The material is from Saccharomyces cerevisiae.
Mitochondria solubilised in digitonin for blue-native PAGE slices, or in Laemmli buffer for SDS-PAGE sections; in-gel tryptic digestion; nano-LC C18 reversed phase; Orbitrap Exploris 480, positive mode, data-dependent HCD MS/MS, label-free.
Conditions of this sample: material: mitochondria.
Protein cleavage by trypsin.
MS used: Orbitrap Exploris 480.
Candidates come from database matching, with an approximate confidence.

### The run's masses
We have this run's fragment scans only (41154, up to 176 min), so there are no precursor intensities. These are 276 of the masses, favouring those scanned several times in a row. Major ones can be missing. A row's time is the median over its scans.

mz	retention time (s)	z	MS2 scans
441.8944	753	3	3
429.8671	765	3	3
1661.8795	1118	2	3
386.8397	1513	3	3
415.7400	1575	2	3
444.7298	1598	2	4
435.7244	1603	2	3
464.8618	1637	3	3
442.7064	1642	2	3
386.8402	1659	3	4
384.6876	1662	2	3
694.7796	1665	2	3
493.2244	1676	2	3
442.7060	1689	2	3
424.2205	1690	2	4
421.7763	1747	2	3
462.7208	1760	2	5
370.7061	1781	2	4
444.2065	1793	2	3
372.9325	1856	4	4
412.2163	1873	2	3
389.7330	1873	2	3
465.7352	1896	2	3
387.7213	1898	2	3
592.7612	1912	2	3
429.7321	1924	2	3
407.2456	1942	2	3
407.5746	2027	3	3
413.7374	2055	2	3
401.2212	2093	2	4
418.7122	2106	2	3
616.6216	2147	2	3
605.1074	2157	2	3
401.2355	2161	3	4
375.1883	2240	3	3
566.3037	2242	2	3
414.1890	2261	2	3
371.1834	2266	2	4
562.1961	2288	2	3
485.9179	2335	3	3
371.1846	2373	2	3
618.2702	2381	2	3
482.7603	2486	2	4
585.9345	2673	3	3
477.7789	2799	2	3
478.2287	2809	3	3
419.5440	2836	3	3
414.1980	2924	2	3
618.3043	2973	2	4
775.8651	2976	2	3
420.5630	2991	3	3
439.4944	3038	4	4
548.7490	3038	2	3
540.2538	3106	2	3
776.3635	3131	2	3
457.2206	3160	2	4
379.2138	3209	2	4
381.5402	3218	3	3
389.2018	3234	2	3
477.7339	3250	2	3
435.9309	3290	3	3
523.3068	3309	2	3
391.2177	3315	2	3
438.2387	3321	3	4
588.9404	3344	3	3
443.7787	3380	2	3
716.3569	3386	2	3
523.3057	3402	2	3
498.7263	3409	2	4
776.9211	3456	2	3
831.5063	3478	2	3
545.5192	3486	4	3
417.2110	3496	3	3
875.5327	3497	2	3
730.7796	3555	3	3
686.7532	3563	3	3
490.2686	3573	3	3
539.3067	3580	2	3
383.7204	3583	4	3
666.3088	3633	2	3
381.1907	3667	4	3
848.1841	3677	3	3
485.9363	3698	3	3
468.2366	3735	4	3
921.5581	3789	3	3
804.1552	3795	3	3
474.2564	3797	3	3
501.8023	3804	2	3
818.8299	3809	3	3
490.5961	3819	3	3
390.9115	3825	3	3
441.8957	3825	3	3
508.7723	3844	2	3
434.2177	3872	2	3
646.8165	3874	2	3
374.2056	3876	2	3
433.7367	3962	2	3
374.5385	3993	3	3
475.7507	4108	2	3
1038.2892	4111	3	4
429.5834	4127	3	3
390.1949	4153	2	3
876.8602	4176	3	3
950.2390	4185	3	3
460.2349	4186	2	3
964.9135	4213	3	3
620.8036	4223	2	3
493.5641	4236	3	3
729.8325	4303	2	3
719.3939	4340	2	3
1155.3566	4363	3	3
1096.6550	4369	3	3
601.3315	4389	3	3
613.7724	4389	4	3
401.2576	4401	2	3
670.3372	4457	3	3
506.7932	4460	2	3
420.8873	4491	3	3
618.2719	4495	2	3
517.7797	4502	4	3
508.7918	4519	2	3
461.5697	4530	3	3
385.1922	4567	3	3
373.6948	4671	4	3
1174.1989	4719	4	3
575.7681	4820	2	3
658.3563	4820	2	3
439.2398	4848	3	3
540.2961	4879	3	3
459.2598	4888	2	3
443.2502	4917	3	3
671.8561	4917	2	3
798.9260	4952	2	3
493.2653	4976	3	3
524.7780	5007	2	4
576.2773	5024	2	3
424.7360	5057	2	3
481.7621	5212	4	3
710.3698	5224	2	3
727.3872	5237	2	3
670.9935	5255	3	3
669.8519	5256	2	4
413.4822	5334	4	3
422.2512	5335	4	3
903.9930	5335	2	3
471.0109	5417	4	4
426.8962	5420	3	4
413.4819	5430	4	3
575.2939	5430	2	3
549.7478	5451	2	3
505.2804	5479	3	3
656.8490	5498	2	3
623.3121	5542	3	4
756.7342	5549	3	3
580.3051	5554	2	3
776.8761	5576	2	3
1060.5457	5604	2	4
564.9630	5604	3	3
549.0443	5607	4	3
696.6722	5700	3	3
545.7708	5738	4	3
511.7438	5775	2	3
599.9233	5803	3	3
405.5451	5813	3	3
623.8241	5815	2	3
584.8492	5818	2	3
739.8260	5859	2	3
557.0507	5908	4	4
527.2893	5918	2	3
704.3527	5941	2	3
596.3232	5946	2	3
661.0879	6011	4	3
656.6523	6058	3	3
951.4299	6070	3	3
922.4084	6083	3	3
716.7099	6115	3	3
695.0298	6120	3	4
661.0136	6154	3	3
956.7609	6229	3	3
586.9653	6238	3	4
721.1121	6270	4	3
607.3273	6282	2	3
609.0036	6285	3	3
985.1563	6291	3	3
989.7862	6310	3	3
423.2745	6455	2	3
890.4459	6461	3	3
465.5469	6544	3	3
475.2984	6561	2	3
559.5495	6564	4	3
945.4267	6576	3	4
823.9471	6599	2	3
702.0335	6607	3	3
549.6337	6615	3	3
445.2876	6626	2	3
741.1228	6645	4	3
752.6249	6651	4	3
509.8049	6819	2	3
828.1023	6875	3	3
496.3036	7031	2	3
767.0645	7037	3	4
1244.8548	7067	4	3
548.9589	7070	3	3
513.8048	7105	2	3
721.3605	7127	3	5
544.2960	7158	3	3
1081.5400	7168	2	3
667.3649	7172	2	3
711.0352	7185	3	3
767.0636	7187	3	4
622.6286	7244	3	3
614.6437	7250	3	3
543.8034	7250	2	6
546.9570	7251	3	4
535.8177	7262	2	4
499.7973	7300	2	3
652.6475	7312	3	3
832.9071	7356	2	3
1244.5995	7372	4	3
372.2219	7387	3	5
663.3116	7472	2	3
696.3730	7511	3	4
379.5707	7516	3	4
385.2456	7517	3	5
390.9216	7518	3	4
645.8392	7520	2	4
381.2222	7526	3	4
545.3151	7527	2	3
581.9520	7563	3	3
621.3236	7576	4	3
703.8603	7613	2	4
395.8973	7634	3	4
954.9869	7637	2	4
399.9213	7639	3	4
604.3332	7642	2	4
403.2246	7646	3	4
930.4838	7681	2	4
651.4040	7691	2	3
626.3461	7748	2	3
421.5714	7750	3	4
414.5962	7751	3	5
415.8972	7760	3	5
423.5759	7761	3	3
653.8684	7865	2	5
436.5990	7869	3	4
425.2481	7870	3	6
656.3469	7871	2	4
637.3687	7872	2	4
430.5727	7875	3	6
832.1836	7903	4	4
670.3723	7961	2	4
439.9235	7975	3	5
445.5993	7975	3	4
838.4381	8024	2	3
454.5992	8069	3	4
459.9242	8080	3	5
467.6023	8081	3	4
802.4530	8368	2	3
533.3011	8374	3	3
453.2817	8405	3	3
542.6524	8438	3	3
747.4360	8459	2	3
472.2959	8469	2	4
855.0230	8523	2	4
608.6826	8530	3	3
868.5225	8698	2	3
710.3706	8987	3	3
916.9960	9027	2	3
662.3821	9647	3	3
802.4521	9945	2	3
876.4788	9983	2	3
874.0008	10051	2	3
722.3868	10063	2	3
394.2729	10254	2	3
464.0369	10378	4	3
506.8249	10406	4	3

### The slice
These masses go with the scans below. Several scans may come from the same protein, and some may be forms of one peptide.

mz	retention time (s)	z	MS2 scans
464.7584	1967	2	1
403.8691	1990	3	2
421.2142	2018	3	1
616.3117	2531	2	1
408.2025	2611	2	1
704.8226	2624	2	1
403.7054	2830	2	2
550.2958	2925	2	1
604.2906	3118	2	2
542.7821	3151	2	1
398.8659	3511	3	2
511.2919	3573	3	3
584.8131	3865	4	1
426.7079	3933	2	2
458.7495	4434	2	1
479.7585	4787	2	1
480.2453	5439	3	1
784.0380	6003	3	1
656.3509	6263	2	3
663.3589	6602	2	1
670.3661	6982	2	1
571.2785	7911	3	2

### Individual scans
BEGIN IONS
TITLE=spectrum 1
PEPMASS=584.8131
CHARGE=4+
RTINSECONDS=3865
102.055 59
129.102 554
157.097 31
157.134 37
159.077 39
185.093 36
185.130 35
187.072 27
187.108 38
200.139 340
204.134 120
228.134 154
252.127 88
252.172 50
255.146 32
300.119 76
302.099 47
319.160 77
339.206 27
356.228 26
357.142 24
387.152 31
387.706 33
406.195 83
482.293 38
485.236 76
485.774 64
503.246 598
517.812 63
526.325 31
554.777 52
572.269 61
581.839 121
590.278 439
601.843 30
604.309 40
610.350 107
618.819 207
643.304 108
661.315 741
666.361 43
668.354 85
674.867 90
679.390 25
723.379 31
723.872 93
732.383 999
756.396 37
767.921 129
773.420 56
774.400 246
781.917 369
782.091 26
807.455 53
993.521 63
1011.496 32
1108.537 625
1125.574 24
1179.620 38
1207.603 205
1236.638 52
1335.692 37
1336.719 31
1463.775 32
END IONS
Fragment assignments: 204.134: y2+, 319.160: y3+, 406.195: y4+, 503.246: y5+, 252.127: y5++, 590.278: y6+, 661.315: y7+, 774.400: y8+, 387.706: y8++, 228.134: b2+, 356.228: b3+, 482.293: b9++, 517.812: b10++, 581.839: b11++, 610.350: b12++, 674.867: b13++, 1463.775: b14+, 732.383: b14++, 781.917: b15++, 129.102: y1-H2O+, 187.108: y2-NH3+, 485.236: y5-H2O+, 572.269: y6-H2O+, 643.304: y7-H2O+, 756.396: y8-H2O+, 339.206: b3-NH3+, 601.843: b12-NH3++, 666.361: b13-NH3++, 723.379: b14-H2O++, 723.872: b14-NH3++, 200.139: a2+, 157.097: int SP-CO, 157.134: int IA-CO, 159.077: int GT, 185.093: int SP, 185.130: int IA, 187.072: int GE, 300.119: int PSD, 302.099: int GED, 357.142: int PSDG, 387.152: int SPSD, 102.055: imm(E)
Match: NIKPGTRPVAQGEDVIASPSDGK (99%)

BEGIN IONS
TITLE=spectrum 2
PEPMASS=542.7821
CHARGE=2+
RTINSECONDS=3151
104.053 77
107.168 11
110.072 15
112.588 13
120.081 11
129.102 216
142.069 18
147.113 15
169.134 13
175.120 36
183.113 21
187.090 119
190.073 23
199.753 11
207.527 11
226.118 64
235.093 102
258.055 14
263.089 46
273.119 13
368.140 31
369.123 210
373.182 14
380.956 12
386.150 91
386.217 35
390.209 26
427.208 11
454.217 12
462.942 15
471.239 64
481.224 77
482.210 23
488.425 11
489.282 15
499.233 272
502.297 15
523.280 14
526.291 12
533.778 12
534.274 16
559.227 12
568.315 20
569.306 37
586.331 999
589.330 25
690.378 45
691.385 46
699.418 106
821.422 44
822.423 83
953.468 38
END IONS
Fragment assignments: 175.120: y1+, 390.209: y3+, 489.282: y4+, 586.331: y5+, 699.418: y6+, 258.055: b2+, 386.150: b3+, 499.233: b4+, 373.182: y3-NH3+, 568.315: y5-H2O+, 569.306: y5-NH3+, 368.140: b3-H2O+, 369.123: b3-NH3+, 481.224: b4-H2O+, 482.210: b4-NH3+, 471.239: a4+, 533.778: parent-H2O++, 534.274: parent-NH3++, 226.118: int N[Ammonia-loss]K
Match: C[Carbamidomethyl]N[Ammonia-loss]KIPVSQR (75%)

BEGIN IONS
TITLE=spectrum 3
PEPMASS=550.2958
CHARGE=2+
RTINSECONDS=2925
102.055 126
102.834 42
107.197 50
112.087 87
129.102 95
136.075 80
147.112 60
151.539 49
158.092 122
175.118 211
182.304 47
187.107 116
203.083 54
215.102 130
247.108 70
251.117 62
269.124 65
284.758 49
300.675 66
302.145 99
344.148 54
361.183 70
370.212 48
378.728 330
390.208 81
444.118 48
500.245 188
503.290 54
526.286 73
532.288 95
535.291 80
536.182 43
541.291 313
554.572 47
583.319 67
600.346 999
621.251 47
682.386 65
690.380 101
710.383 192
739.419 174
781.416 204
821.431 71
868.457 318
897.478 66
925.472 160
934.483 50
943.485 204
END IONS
Fragment assignments: 175.118: y1+, 390.208: y4+, 503.290: y5+, 600.346: y6+, 300.675: y6++, 378.728: y7++, 215.102: b2+, 344.148: b3+, 500.245: b4+, 710.383: b6+, 781.416: b7+, 868.457: b8+, 925.472: b9+, 158.092: y1-NH3+, 302.145: y3-NH3+, 583.319: y6-NH3+, 739.419: y7-NH3+, 370.212: y7-NH3++, 187.107: a2+, 682.386: a6+, 897.478: a9+, 541.291: parent-H2O++, 102.055: imm(E), 112.087: imm(R-NH3)
Match: [Formyl]-SVERPIASGR (80%) / S[Formyl]VERPIASGR (5%)
Positional isomers that this scan does not fully resolve.

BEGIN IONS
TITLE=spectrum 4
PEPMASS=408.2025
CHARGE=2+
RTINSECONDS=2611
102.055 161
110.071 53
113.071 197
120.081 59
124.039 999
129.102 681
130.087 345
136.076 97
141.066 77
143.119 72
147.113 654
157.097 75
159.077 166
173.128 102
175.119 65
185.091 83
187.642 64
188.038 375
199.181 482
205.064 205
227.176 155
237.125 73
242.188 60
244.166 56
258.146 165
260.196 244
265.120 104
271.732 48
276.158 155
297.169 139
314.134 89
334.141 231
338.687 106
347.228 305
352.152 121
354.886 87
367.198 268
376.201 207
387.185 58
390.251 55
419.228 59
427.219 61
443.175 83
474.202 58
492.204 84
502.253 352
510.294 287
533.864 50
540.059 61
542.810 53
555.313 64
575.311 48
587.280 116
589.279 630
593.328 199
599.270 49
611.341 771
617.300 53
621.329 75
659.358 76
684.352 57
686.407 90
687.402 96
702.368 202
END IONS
Fragment assignments: 147.113: y1+, 260.196: y2+, 347.228: y3+, 510.294: y4+, 611.341: y5+, 205.064: b2+, 129.102: y1-H2O+, 130.087: y1-NH3+, 242.188: y2-H2O+, 593.328: y5-H2O+, 297.169: y5-H2O++, 141.066: b2-CH4SO+, 376.201: parent-CH4SO++, 334.141: int TYS-H2O, 352.152: int TYS, 136.076: imm(Y)
Match: GM[Oxidation]TYSIK (99%)

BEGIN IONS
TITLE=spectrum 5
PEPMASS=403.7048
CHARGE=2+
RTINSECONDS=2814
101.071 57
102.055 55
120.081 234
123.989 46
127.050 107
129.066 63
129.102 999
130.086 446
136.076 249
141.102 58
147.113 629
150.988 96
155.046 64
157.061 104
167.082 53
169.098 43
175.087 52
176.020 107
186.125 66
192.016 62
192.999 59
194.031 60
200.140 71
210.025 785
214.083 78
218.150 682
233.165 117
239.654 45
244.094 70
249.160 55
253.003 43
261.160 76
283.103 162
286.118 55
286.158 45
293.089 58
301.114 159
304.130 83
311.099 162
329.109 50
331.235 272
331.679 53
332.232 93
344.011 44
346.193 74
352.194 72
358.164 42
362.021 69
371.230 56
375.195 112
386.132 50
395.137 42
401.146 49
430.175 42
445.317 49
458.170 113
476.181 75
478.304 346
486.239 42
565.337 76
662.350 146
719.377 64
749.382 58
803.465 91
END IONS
Fragment assignments: 147.113: y1+, 218.150: y2+, 331.235: y3+, 478.304: y4+, 239.654: y4++, 565.337: y5+, 749.382: y7+, 375.195: y7++, 155.046: b2+, 329.109: b4+, 476.181: b5+, 129.102: y1-H2O+, 130.086: y1-NH3+, 200.140: y2-H2O+, 311.099: b4-H2O+, 458.170: b5-H2O+, 127.050: a2+, 214.083: a3+, 301.114: a4+, 233.165: int FI-CO, 261.160: int FI, 120.081: imm(F)
Match: GD[Dehydrated]SSFIAK (80%) / GDS[Dehydrated]SFIAK (5%)
Positional isomers that this scan does not fully resolve.

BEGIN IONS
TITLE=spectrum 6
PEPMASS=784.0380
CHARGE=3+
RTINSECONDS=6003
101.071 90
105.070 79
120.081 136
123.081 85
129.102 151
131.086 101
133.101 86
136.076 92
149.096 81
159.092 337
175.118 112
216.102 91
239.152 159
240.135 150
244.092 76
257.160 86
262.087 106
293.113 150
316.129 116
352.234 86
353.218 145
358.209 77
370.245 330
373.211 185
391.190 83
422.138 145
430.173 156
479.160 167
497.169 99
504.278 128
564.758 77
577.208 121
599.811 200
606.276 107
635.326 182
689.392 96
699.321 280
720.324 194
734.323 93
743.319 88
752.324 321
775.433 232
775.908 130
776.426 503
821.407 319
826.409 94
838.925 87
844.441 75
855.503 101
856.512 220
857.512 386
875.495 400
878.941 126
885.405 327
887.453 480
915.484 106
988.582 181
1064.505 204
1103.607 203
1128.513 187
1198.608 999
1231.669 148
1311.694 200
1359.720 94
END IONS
Fragment assignments: 175.118: y1+, 391.190: y3+, 504.278: y4+, 689.392: y5+, 776.426: y6+, 875.495: y7+, 988.582: y8+, 1103.607: y9+, 1231.669: y10+, 1359.720: y11+, 838.925: y14++, 887.453: y15++, 316.129: b2+, 430.173: b3+, 577.208: b4+, 878.941: y15-NH3++, 101.071: imm(Q), 159.092: imm(W)
Match: WENM[Oxidation]PSTEQQDIVSK[Carbamidomethyl]LSER (90%)

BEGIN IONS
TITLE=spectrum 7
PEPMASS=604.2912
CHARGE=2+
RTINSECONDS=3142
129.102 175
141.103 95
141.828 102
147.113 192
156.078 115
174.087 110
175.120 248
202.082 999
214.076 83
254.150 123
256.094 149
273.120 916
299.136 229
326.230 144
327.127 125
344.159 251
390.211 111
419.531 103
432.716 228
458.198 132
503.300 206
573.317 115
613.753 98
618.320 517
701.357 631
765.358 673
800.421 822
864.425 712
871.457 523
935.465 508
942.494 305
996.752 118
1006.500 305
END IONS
Fragment assignments: 175.120: y1+, 390.211: y3+, 503.300: y4+, 618.320: y5+, 765.358: y6+, 864.425: y7+, 432.716: y7++, 935.465: y8+, 1006.500: y9+, 202.082: b2+, 273.120: b3+, 344.159: b4+, 701.357: y6-CH4SO+, 256.094: b3-NH3+, 327.127: b4-NH3+, 174.087: a2+
Match: SNAAVM[Oxidation]DLQSR (99%)

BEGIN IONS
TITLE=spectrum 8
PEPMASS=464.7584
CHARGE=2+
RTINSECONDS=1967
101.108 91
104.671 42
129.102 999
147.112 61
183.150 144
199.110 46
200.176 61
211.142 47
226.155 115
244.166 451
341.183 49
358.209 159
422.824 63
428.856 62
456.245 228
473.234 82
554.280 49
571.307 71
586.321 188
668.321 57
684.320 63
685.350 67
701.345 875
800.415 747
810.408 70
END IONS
Fragment assignments: 147.112: y1+, 244.166: y2+, 358.209: y3+, 473.234: y4+, 586.321: y5+, 701.345: y6+, 800.415: y7+, 571.307: b5+, 685.350: b6+, 129.102: y1-H2O+, 226.155: y2-H2O+, 341.183: y3-NH3+, 684.320: y6-NH3+, 211.142: b2-NH3+, 554.280: b5-NH3+, 668.321: b6-NH3+, 101.108: a1+, 200.176: a2+, 456.245: parent-NH3++
Match: KVDLDNPK (99%)

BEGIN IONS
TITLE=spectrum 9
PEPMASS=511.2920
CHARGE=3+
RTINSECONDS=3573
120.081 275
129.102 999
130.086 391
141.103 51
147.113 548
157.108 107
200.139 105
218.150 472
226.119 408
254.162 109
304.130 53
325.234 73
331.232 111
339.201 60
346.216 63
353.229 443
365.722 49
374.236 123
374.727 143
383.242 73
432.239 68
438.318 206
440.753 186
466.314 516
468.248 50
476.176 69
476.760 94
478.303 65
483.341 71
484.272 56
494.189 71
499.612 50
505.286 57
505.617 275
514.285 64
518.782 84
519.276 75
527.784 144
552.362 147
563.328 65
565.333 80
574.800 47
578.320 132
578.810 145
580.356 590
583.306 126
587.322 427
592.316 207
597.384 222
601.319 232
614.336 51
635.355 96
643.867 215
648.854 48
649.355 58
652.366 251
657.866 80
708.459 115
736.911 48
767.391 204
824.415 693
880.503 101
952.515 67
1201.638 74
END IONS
Fragment assignments: 147.113: y1+, 218.150: y2+, 331.232: y3+, 478.303: y4+, 565.333: y5+, 652.366: y6+, 767.391: y7+, 824.415: y8+, 952.515: y9+, 476.760: y9++, 254.162: b2+, 353.229: b3+, 466.314: b4+, 580.356: b5+, 708.459: b6+, 383.242: b7++, 880.503: b8+, 440.753: b8++, 484.272: b9++, 527.784: b10++, 1201.638: b11+, 601.319: b11++, 657.866: b12++, 129.102: y1-H2O+, 130.086: y1-NH3+, 200.139: y2-H2O+, 468.248: y9-NH3++, 563.328: b5-NH3+, 346.216: b6-NH3++, 374.236: b7-H2O++, 374.727: b7-NH3++, 432.239: b8-NH3++, 518.782: b10-H2O++, 519.276: b10-NH3++, 592.316: b11-H2O++, 648.854: b12-H2O++, 649.355: b12-NH3++, 325.234: a3+, 438.318: a4+, 552.362: a5+, 505.286: parent-H2O+++, 505.617: parent-NH3+++, 120.081: imm(F)
Match: RPVLNKGDSSFIAK (99%)

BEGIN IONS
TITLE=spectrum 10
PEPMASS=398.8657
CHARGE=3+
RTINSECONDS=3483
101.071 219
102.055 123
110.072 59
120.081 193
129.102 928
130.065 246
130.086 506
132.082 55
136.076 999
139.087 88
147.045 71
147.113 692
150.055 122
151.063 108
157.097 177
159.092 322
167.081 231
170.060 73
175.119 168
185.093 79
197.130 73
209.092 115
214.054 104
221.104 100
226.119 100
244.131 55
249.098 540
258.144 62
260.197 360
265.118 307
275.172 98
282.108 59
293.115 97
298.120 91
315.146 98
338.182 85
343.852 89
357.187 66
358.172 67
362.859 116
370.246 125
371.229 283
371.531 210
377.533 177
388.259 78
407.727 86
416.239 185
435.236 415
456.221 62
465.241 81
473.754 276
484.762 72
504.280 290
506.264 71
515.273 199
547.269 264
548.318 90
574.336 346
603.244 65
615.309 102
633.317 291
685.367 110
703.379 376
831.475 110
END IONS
Fragment assignments: 147.113: y1+, 260.197: y2+, 388.259: y3+, 574.336: y4+, 703.379: y5+, 831.475: y6+, 416.239: y6++, 473.754: y7++, 547.269: y8++, 129.102: y1-H2O+, 130.086: y1-NH3+, 370.246: y3-H2O+, 371.229: y3-NH3+, 685.367: y5-H2O+, 407.727: y6-NH3++, 465.241: y7-NH3++, 515.273: y8-CH4SO++, 185.093: b2-CH4SO+, 603.244: b5-H2O+, 377.533: parent-CH4SO+++, 101.071: imm(Q), 102.055: imm(E), 159.092: imm(W)
Match: TM[Oxidation]N[Deamidated]KEWQLK (99%)

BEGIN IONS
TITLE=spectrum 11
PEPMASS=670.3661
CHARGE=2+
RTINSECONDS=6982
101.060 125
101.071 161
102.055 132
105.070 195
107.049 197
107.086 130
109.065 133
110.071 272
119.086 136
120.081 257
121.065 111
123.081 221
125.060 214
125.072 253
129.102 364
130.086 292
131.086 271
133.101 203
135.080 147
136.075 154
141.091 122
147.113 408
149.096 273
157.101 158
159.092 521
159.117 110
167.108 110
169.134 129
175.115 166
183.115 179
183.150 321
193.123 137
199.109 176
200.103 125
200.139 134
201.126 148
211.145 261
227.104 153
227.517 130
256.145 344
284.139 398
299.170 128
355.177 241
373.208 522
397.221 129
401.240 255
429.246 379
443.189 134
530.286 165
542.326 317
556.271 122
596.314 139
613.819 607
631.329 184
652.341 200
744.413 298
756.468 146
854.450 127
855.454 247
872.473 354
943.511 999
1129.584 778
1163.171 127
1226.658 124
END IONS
Fragment assignments: 147.113: y1+, 530.286: y4+, 631.329: y5+, 744.413: y6+, 872.473: y7+, 943.511: y8+, 1129.584: y9+, 1226.658: y10+, 613.819: y10++, 211.145: b2+, 397.221: b3+, 596.314: b5+, 129.102: y1-H2O+, 130.086: y1-NH3+, 854.450: y7-H2O+, 855.454: y7-NH3+, 183.150: a2+, 355.177: int PWA, 101.071: imm(Q), 159.092: imm(W)
Match: LPWAQLTE[Methyl]PE[Methyl]K (40%)

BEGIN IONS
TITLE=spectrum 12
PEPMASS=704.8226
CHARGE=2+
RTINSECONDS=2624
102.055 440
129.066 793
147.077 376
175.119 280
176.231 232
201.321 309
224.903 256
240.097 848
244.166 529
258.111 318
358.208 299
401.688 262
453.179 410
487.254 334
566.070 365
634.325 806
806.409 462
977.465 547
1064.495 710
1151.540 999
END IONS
Fragment assignments: 244.166: y2+, 358.208: y3+, 487.254: y4+, 634.325: y5+, 806.409: y7+, 977.465: y9+, 1064.495: y10+, 1151.540: y11+, 258.111: b2+, 240.097: b2-H2O+, 102.055: a1+
Match: EQSSGNTAFENPK (99%)

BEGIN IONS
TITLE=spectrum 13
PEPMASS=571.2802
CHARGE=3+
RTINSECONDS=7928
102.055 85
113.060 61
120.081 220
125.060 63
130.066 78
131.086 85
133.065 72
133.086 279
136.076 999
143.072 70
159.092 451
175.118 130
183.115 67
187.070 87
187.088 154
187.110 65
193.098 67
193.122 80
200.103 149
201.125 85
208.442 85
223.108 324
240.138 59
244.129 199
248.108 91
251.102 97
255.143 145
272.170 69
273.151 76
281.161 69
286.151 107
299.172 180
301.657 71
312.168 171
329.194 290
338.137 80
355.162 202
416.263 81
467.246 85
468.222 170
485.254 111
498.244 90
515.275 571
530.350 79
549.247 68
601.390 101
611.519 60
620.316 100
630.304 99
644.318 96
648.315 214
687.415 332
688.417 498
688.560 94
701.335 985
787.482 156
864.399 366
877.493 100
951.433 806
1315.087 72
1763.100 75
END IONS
Fragment assignments: 175.118: y1+, 272.170: y2+, 329.194: y3+, 515.275: y4+, 644.318: y5+, 701.335: y6+, 864.399: y7+, 951.433: y8+, 200.103: b2+, 299.172: b3+, 485.254: b4+, 648.315: b5+, 255.143: y2-NH3+, 312.168: y3-NH3+, 498.244: y4-NH3+, 281.161: b3-H2O+, 467.246: b4-H2O+, 468.222: b4-NH3+, 630.304: b5-H2O+, 620.316: a5+, 187.070: int GE, 201.125: int IS, 223.108: int SY-CO, 251.102: int SY, 102.055: imm(E), 136.076: imm(Y), 159.092: imm(W)
Match: QAVWYISYGEWGPR (99%)

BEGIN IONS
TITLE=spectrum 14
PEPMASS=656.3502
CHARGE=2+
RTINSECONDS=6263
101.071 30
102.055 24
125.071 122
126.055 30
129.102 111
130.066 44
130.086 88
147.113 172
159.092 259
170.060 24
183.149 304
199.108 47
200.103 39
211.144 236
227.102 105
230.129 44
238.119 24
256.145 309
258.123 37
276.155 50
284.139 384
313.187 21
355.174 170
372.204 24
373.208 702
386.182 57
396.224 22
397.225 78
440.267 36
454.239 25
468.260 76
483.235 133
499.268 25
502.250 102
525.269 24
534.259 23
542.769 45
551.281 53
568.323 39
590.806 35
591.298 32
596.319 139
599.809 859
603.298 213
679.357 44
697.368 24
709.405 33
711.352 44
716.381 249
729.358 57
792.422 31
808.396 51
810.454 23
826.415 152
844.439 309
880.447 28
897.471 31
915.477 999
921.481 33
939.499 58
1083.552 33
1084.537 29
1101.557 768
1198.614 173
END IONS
Fragment assignments: 147.113: y1+, 276.155: y2+, 373.208: y3+, 502.250: y4+, 603.298: y5+, 716.381: y6+, 844.439: y7+, 915.477: y8+, 1101.557: y9+, 551.281: y9++, 1198.614: y10+, 599.809: y10++, 211.144: b2+, 397.225: b3+, 468.260: b4+, 596.319: b5+, 709.405: b6+, 810.454: b7+, 939.499: b8+, 129.102: y1-H2O+, 130.086: y1-NH3+, 897.471: y8-H2O+, 1083.552: y9-H2O+, 1084.537: y9-NH3+, 542.769: y9-NH3++, 590.806: y10-H2O++, 591.298: y10-NH3++, 921.481: b8-H2O+, 183.149: a2+, 440.267: a4+, 568.323: a5+, 199.108: int EP-CO, 200.103: int AQ, 227.102: int EP, 230.129: int WA-CO, 256.145: int PW-CO, 258.123: int WA, 284.139: int PW, 313.187: int AQL, 355.174: int PWA, 386.182: int WAQ, 483.235: int PWAQ, 499.268: int WAQL, 697.368: int PWAQLT, 101.071: imm(Q), 102.055: imm(E), 159.092: imm(W)
Match: LPWAQLTEPEK (99%)

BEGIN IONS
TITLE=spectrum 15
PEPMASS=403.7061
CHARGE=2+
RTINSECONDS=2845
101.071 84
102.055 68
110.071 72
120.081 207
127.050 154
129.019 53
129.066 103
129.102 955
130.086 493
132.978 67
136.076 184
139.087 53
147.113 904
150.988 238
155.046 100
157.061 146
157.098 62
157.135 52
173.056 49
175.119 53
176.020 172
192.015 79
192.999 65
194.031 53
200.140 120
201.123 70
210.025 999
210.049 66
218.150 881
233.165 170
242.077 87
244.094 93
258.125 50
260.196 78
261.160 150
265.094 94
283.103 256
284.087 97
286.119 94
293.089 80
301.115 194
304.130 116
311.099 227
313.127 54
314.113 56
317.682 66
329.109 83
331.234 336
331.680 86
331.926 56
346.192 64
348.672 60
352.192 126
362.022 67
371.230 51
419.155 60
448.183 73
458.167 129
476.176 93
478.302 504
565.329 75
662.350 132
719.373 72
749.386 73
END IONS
Fragment assignments: 147.113: y1+, 218.150: y2+, 331.234: y3+, 478.302: y4+, 565.329: y5+, 317.682: y6++, 749.386: y7+, 173.056: b2+, 242.077: b3+, 329.109: b4+, 476.176: b5+, 129.102: y1-H2O+, 130.086: y1-NH3+, 200.140: y2-H2O+, 201.123: y2-NH3+, 155.046: b2-H2O+, 311.099: b4-H2O+, 458.167: b5-H2O+, 301.115: a4+, 448.183: a5+, 129.066: int S[Dehydrated]S-CO, 157.061: int S[Dehydrated]S, 233.165: int FI-CO, 261.160: int FI, 286.119: int S[Dehydrated]SF-H2O, 304.130: int S[Dehydrated]SF, 419.155: int DS[Dehydrated]SF, 120.081: imm(F)
Match: GDS[Dehydrated]SFIAK (45%) / GD[Dehydrated]SSFIAK (30%) / GDSS[Dehydrated]FIAK (10%)
Positional isomers that this scan does not fully resolve.

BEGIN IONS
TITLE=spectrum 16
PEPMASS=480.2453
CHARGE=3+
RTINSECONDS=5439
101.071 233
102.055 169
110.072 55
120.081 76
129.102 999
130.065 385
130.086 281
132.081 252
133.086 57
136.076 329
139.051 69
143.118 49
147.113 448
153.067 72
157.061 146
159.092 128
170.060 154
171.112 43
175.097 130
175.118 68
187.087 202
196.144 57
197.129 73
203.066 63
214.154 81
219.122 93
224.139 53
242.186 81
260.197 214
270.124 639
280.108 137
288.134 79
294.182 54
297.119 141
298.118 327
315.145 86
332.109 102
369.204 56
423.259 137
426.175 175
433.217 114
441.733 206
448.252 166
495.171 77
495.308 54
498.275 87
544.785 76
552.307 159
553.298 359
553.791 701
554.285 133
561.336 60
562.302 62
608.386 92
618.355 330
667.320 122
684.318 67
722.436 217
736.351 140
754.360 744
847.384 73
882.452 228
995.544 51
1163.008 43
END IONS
Fragment assignments: 147.113: y1+, 260.197: y2+, 423.259: y3+, 552.307: y4+, 667.320: y5+, 754.360: y6+, 882.452: y7+, 441.733: y7++, 995.544: y8+, 498.275: y8++, 562.302: y9++, 129.102: y1-H2O+, 130.086: y1-NH3+, 242.186: y2-H2O+, 736.351: y6-H2O+, 433.217: y7-NH3++, 553.298: y9-H2O++, 553.791: y9-NH3++, 298.118: b2-H2O+, 426.175: b3-H2O+, 102.055: a1+, 288.134: a2+, 203.066: int SD, 315.145: int WQ, 332.109: int SDE, 495.171: int SDEY, 101.071: imm(Q), 136.076: imm(Y), 159.092: imm(W)
Match: EWQLKSDEYLK (99%)

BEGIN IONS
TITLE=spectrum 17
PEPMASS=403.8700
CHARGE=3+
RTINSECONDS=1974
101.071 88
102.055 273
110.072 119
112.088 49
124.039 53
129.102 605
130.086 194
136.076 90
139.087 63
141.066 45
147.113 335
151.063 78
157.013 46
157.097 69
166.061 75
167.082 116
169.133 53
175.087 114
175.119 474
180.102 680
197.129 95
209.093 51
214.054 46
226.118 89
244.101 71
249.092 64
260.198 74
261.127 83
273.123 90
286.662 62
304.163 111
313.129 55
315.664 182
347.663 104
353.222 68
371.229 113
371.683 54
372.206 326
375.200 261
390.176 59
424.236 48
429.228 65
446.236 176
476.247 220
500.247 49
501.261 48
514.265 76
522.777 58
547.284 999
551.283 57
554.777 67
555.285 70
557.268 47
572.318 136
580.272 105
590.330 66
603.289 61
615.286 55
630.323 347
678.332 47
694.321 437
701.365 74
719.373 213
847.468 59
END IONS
Fragment assignments: 147.113: y1+, 260.198: y2+, 590.330: y4+, 719.373: y5+, 847.468: y6+, 424.236: y6++, 554.777: y8++, 249.092: b2+, 129.102: y1-H2O+, 130.086: y1-NH3+, 371.229: y3-NH3+, 572.318: y4-H2O+, 701.365: y5-H2O+, 522.777: y8-CH4SO++, 101.071: imm(Q), 102.055: imm(E)
Match: TM[Oxidation]NKEW[Oxidation]QLK (40%)

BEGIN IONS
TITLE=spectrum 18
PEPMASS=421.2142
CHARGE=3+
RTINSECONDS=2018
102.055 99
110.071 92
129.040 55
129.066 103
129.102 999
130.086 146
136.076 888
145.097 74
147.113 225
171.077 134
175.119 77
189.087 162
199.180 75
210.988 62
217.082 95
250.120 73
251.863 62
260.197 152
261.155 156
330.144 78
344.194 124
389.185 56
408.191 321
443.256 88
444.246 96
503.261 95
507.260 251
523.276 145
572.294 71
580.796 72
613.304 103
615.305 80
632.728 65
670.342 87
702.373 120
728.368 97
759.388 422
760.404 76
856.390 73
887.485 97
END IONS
Fragment assignments: 147.113: y1+, 260.197: y2+, 702.373: y6+, 759.388: y7+, 887.485: y8+, 444.246: y8++, 523.276: y10++, 580.796: y11++, 217.082: b2+, 129.102: y1-H2O+, 130.086: y1-NH3+, 189.087: a2+, 344.194: int GTKG, 102.055: imm(E)
Match: TDGTKGPSEEIK (99%)

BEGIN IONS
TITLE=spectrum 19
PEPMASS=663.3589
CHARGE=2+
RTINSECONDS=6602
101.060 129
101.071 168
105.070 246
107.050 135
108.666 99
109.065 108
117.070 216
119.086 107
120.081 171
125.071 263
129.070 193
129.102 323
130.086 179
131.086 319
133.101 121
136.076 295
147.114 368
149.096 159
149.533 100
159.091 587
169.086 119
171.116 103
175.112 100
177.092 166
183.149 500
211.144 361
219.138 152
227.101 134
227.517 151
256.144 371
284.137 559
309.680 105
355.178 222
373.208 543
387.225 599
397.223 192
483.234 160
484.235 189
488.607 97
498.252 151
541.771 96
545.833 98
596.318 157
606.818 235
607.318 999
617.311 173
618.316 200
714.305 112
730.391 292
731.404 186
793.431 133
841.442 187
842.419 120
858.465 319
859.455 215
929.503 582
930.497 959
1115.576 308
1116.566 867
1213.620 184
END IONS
Fragment assignments: 147.114: y1+, 387.225: y3+, 617.311: y5+, 730.391: y6+, 858.465: y7+, 929.503: y8+, 1115.576: y9+, 606.818: y10++, 211.144: b2+, 397.223: b3+, 596.318: b5+, 129.102: y1-H2O+, 130.086: y1-NH3+, 498.252: y4-H2O+, 841.442: y7-NH3+, 793.431: b7-NH3+, 183.149: a2+, 355.178: int PWA, 483.234: int PWAQ, 101.071: imm(Q), 159.091: imm(W)
Match: LPWAQLTEPE[Methyl]K (50%) / LPWAQLTE[Methyl]PEK (40%)
Positional isomers that this scan does not fully resolve.

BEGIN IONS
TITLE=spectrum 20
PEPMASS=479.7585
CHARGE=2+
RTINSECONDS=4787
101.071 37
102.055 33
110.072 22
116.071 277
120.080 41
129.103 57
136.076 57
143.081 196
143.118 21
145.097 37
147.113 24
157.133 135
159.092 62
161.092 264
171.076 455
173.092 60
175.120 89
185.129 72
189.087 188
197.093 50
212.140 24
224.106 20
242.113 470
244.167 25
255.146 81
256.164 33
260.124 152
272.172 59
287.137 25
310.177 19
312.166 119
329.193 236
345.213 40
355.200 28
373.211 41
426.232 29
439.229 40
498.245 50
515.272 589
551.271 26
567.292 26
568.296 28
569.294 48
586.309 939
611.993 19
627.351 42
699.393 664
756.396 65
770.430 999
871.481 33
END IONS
Fragment assignments: 175.120: y1+, 272.172: y2+, 329.193: y3+, 515.272: y4+, 586.309: y5+, 699.393: y6+, 770.430: y7+, 871.481: y8+, 189.087: b2+, 260.124: b3+, 373.211: b4+, 255.146: y2-NH3+, 312.166: y3-NH3+, 498.245: y4-NH3+, 171.076: b2-H2O+, 242.113: b3-H2O+, 355.200: b4-H2O+, 426.232: b5-H2O+, 161.092: a2+, 345.213: a4+, 145.097: int TA-CO, 157.133: int AL-CO, 173.092: int TA, 185.129: int AL, 256.164: int ALA, 159.092: imm(W)
Match: STALAWGPR (99%)

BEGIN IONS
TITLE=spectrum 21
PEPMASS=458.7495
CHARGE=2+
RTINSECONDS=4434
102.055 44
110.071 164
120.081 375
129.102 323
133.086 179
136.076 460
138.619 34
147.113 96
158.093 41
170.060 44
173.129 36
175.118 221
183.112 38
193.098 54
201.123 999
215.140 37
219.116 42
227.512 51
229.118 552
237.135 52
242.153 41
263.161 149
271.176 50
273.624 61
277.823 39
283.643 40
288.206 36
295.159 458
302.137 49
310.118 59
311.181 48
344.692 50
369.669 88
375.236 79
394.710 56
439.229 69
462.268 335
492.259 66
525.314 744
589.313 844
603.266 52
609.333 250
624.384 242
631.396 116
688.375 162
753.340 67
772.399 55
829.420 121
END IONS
Fragment assignments: 175.118: y1+, 288.206: y2+, 492.259: y4+, 589.313: y5+, 295.159: y5++, 688.375: y6+, 344.692: y6++, 229.118: b2+, 158.093: y1-NH3+, 271.176: y2-NH3+, 525.314: y5-CH4SO+, 263.161: y5-CH4SO++, 624.384: y6-CH4SO+, 201.123: a2+
Match: DIVPM[Oxidation]GIR (99%)

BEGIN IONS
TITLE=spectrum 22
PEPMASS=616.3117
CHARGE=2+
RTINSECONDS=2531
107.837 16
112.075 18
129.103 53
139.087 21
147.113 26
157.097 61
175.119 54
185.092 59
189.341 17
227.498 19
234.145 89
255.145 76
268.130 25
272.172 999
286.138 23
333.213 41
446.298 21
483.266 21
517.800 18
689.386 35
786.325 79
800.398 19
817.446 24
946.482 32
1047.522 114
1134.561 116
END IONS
Fragment assignments: 147.113: y1+, 234.145: y2+, 333.213: y3+, 446.298: y4+, 689.386: y6+, 817.446: y7+, 946.482: y8+, 1047.522: y9+, 1134.561: y10+, 185.092: b2+, 286.138: b3+, 786.325: b7+, 129.103: y1-H2O+, 268.130: b3-H2O+, 157.097: a2+
Match: PSTEQQDIVSK (99%)

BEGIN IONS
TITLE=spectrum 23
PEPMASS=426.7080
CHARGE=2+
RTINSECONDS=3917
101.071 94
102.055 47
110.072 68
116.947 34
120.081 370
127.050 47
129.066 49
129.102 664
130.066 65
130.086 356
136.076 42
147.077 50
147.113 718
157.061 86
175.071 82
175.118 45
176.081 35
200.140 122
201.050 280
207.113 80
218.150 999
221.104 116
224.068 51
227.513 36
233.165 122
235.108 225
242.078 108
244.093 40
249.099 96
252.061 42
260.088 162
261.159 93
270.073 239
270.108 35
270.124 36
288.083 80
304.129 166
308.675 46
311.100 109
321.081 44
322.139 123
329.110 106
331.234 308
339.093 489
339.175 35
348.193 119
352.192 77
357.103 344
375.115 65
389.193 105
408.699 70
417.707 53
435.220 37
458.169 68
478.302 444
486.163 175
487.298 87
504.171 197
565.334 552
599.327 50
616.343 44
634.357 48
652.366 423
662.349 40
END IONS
Compared with scan 9, the neutral mass is about 679.45 Da lighter. Recurring here: scan 9's y1+, y2+, y3+, y4+, y5+ and y6+. Shifted by that mass: scan 9's b8+ to 201.050 (b2+ here).
Fragment assignments: 147.113: y1+, 218.150: y2+, 331.234: y3+, 478.302: y4+, 565.334: y5+, 652.366: y6+, 201.050: b2+, 288.083: b3+, 375.115: b4+, 129.102: y1-H2O+, 130.086: y1-NH3+, 200.140: y2-H2O+, 634.357: y6-H2O+, 270.073: b3-H2O+, 357.103: b4-H2O+, 504.171: b5-H2O+, 260.088: a3+, 417.707: parent-H2O++, 147.077: int SS-CO, 157.061: int SS-H2O, 175.071: int SS, 207.113: int SF-CO, 233.165: int FI-CO, 235.108: int SF, 261.159: int FI, 304.129: int SSF-H2O, 322.139: int SSF, 348.193: int SFI, 435.220: int SSFI, 120.081: imm(F)
Match: [Formyl]-GDSSFIAK (90%)

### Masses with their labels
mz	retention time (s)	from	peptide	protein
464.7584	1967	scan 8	KVDLDNPK	COQ2
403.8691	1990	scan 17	TM[Oxidation]NKEW[Oxidation]QLK (only a guess)	COX5A, if the peptide is right
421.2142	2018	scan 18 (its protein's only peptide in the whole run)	TDGTKGPSEEIK	CAT5 (rests on one peptide)
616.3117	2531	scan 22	PSTEQQDIVSK	COX5A
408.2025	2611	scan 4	GM[Oxidation]TYSIK	PSD1
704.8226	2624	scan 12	EQSSGNTAFENPK	ATO2
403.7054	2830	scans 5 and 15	GD[Dehydrated]SSFIAK (site uncertain)	COX5A
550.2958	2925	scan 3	[Formyl]-SVERPIASGR (site uncertain)	COQ2
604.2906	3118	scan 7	SNAAVM[Oxidation]DLQSR	COX5A
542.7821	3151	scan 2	C[Carbamidomethyl]N[Ammonia-loss]KIPVSQR (uncertain)	LEU4, if the peptide is right
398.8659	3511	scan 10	TM[Oxidation]N[Deamidated]KEWQLK	COX5A
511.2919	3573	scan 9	RPVLNKGDSSFIAK	COX5A
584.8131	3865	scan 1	NIKPGTRPVAQGEDVIASPSDGK	PSD1
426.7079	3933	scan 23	[Formyl]-GDSSFIAK	COX5A
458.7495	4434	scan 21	DIVPM[Oxidation]GIR	MRP17
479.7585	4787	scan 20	STALAWGPR	COQ2
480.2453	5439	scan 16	EWQLKSDEYLK	COX5A (or a close relative)
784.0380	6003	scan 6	WENM[Oxidation]PSTEQQDIVSK[Carbamidomethyl]LSER	COX5A
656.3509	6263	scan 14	LPWAQLTEPEK	COX5A
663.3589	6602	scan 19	LPWAQLTEPE[Methyl]K (site uncertain)	COX5A
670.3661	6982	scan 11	LPWAQLTE[Methyl]PE[Methyl]K (only a guess)	COX5A, if the peptide is right
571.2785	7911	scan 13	QAVWYISYGEWGPR	COX5A

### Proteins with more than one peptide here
- Scans 1 and 4: 2 peptides of Phosphatidylserine decarboxylase proenzyme 1, mitochondrial (PSD1, P39006). These scans cover residues 190-212 and 231-237 of its 500 residues.
- Scans 3, 8 and 20: 3 peptides of 4-hydroxybenzoate polyprenyltransferase, mitochondrial (COQ2, P32378). These scans cover residues 156-165, 277-285 and 333-340 of its 372 residues.
- Scans 5, 6, 7, 9, 10, 13, 14, 15, 16, 19, 22 and 23: 9 peptides of Cytochrome c oxidase subunit 5A, mitochondrial (COX5A, P00424). These scans cover residues 27-56, 59-97 and 123-137 of its 153 residues. 1 of the peptides could also come from a close relative. Scans 11 and 17 may belong here too.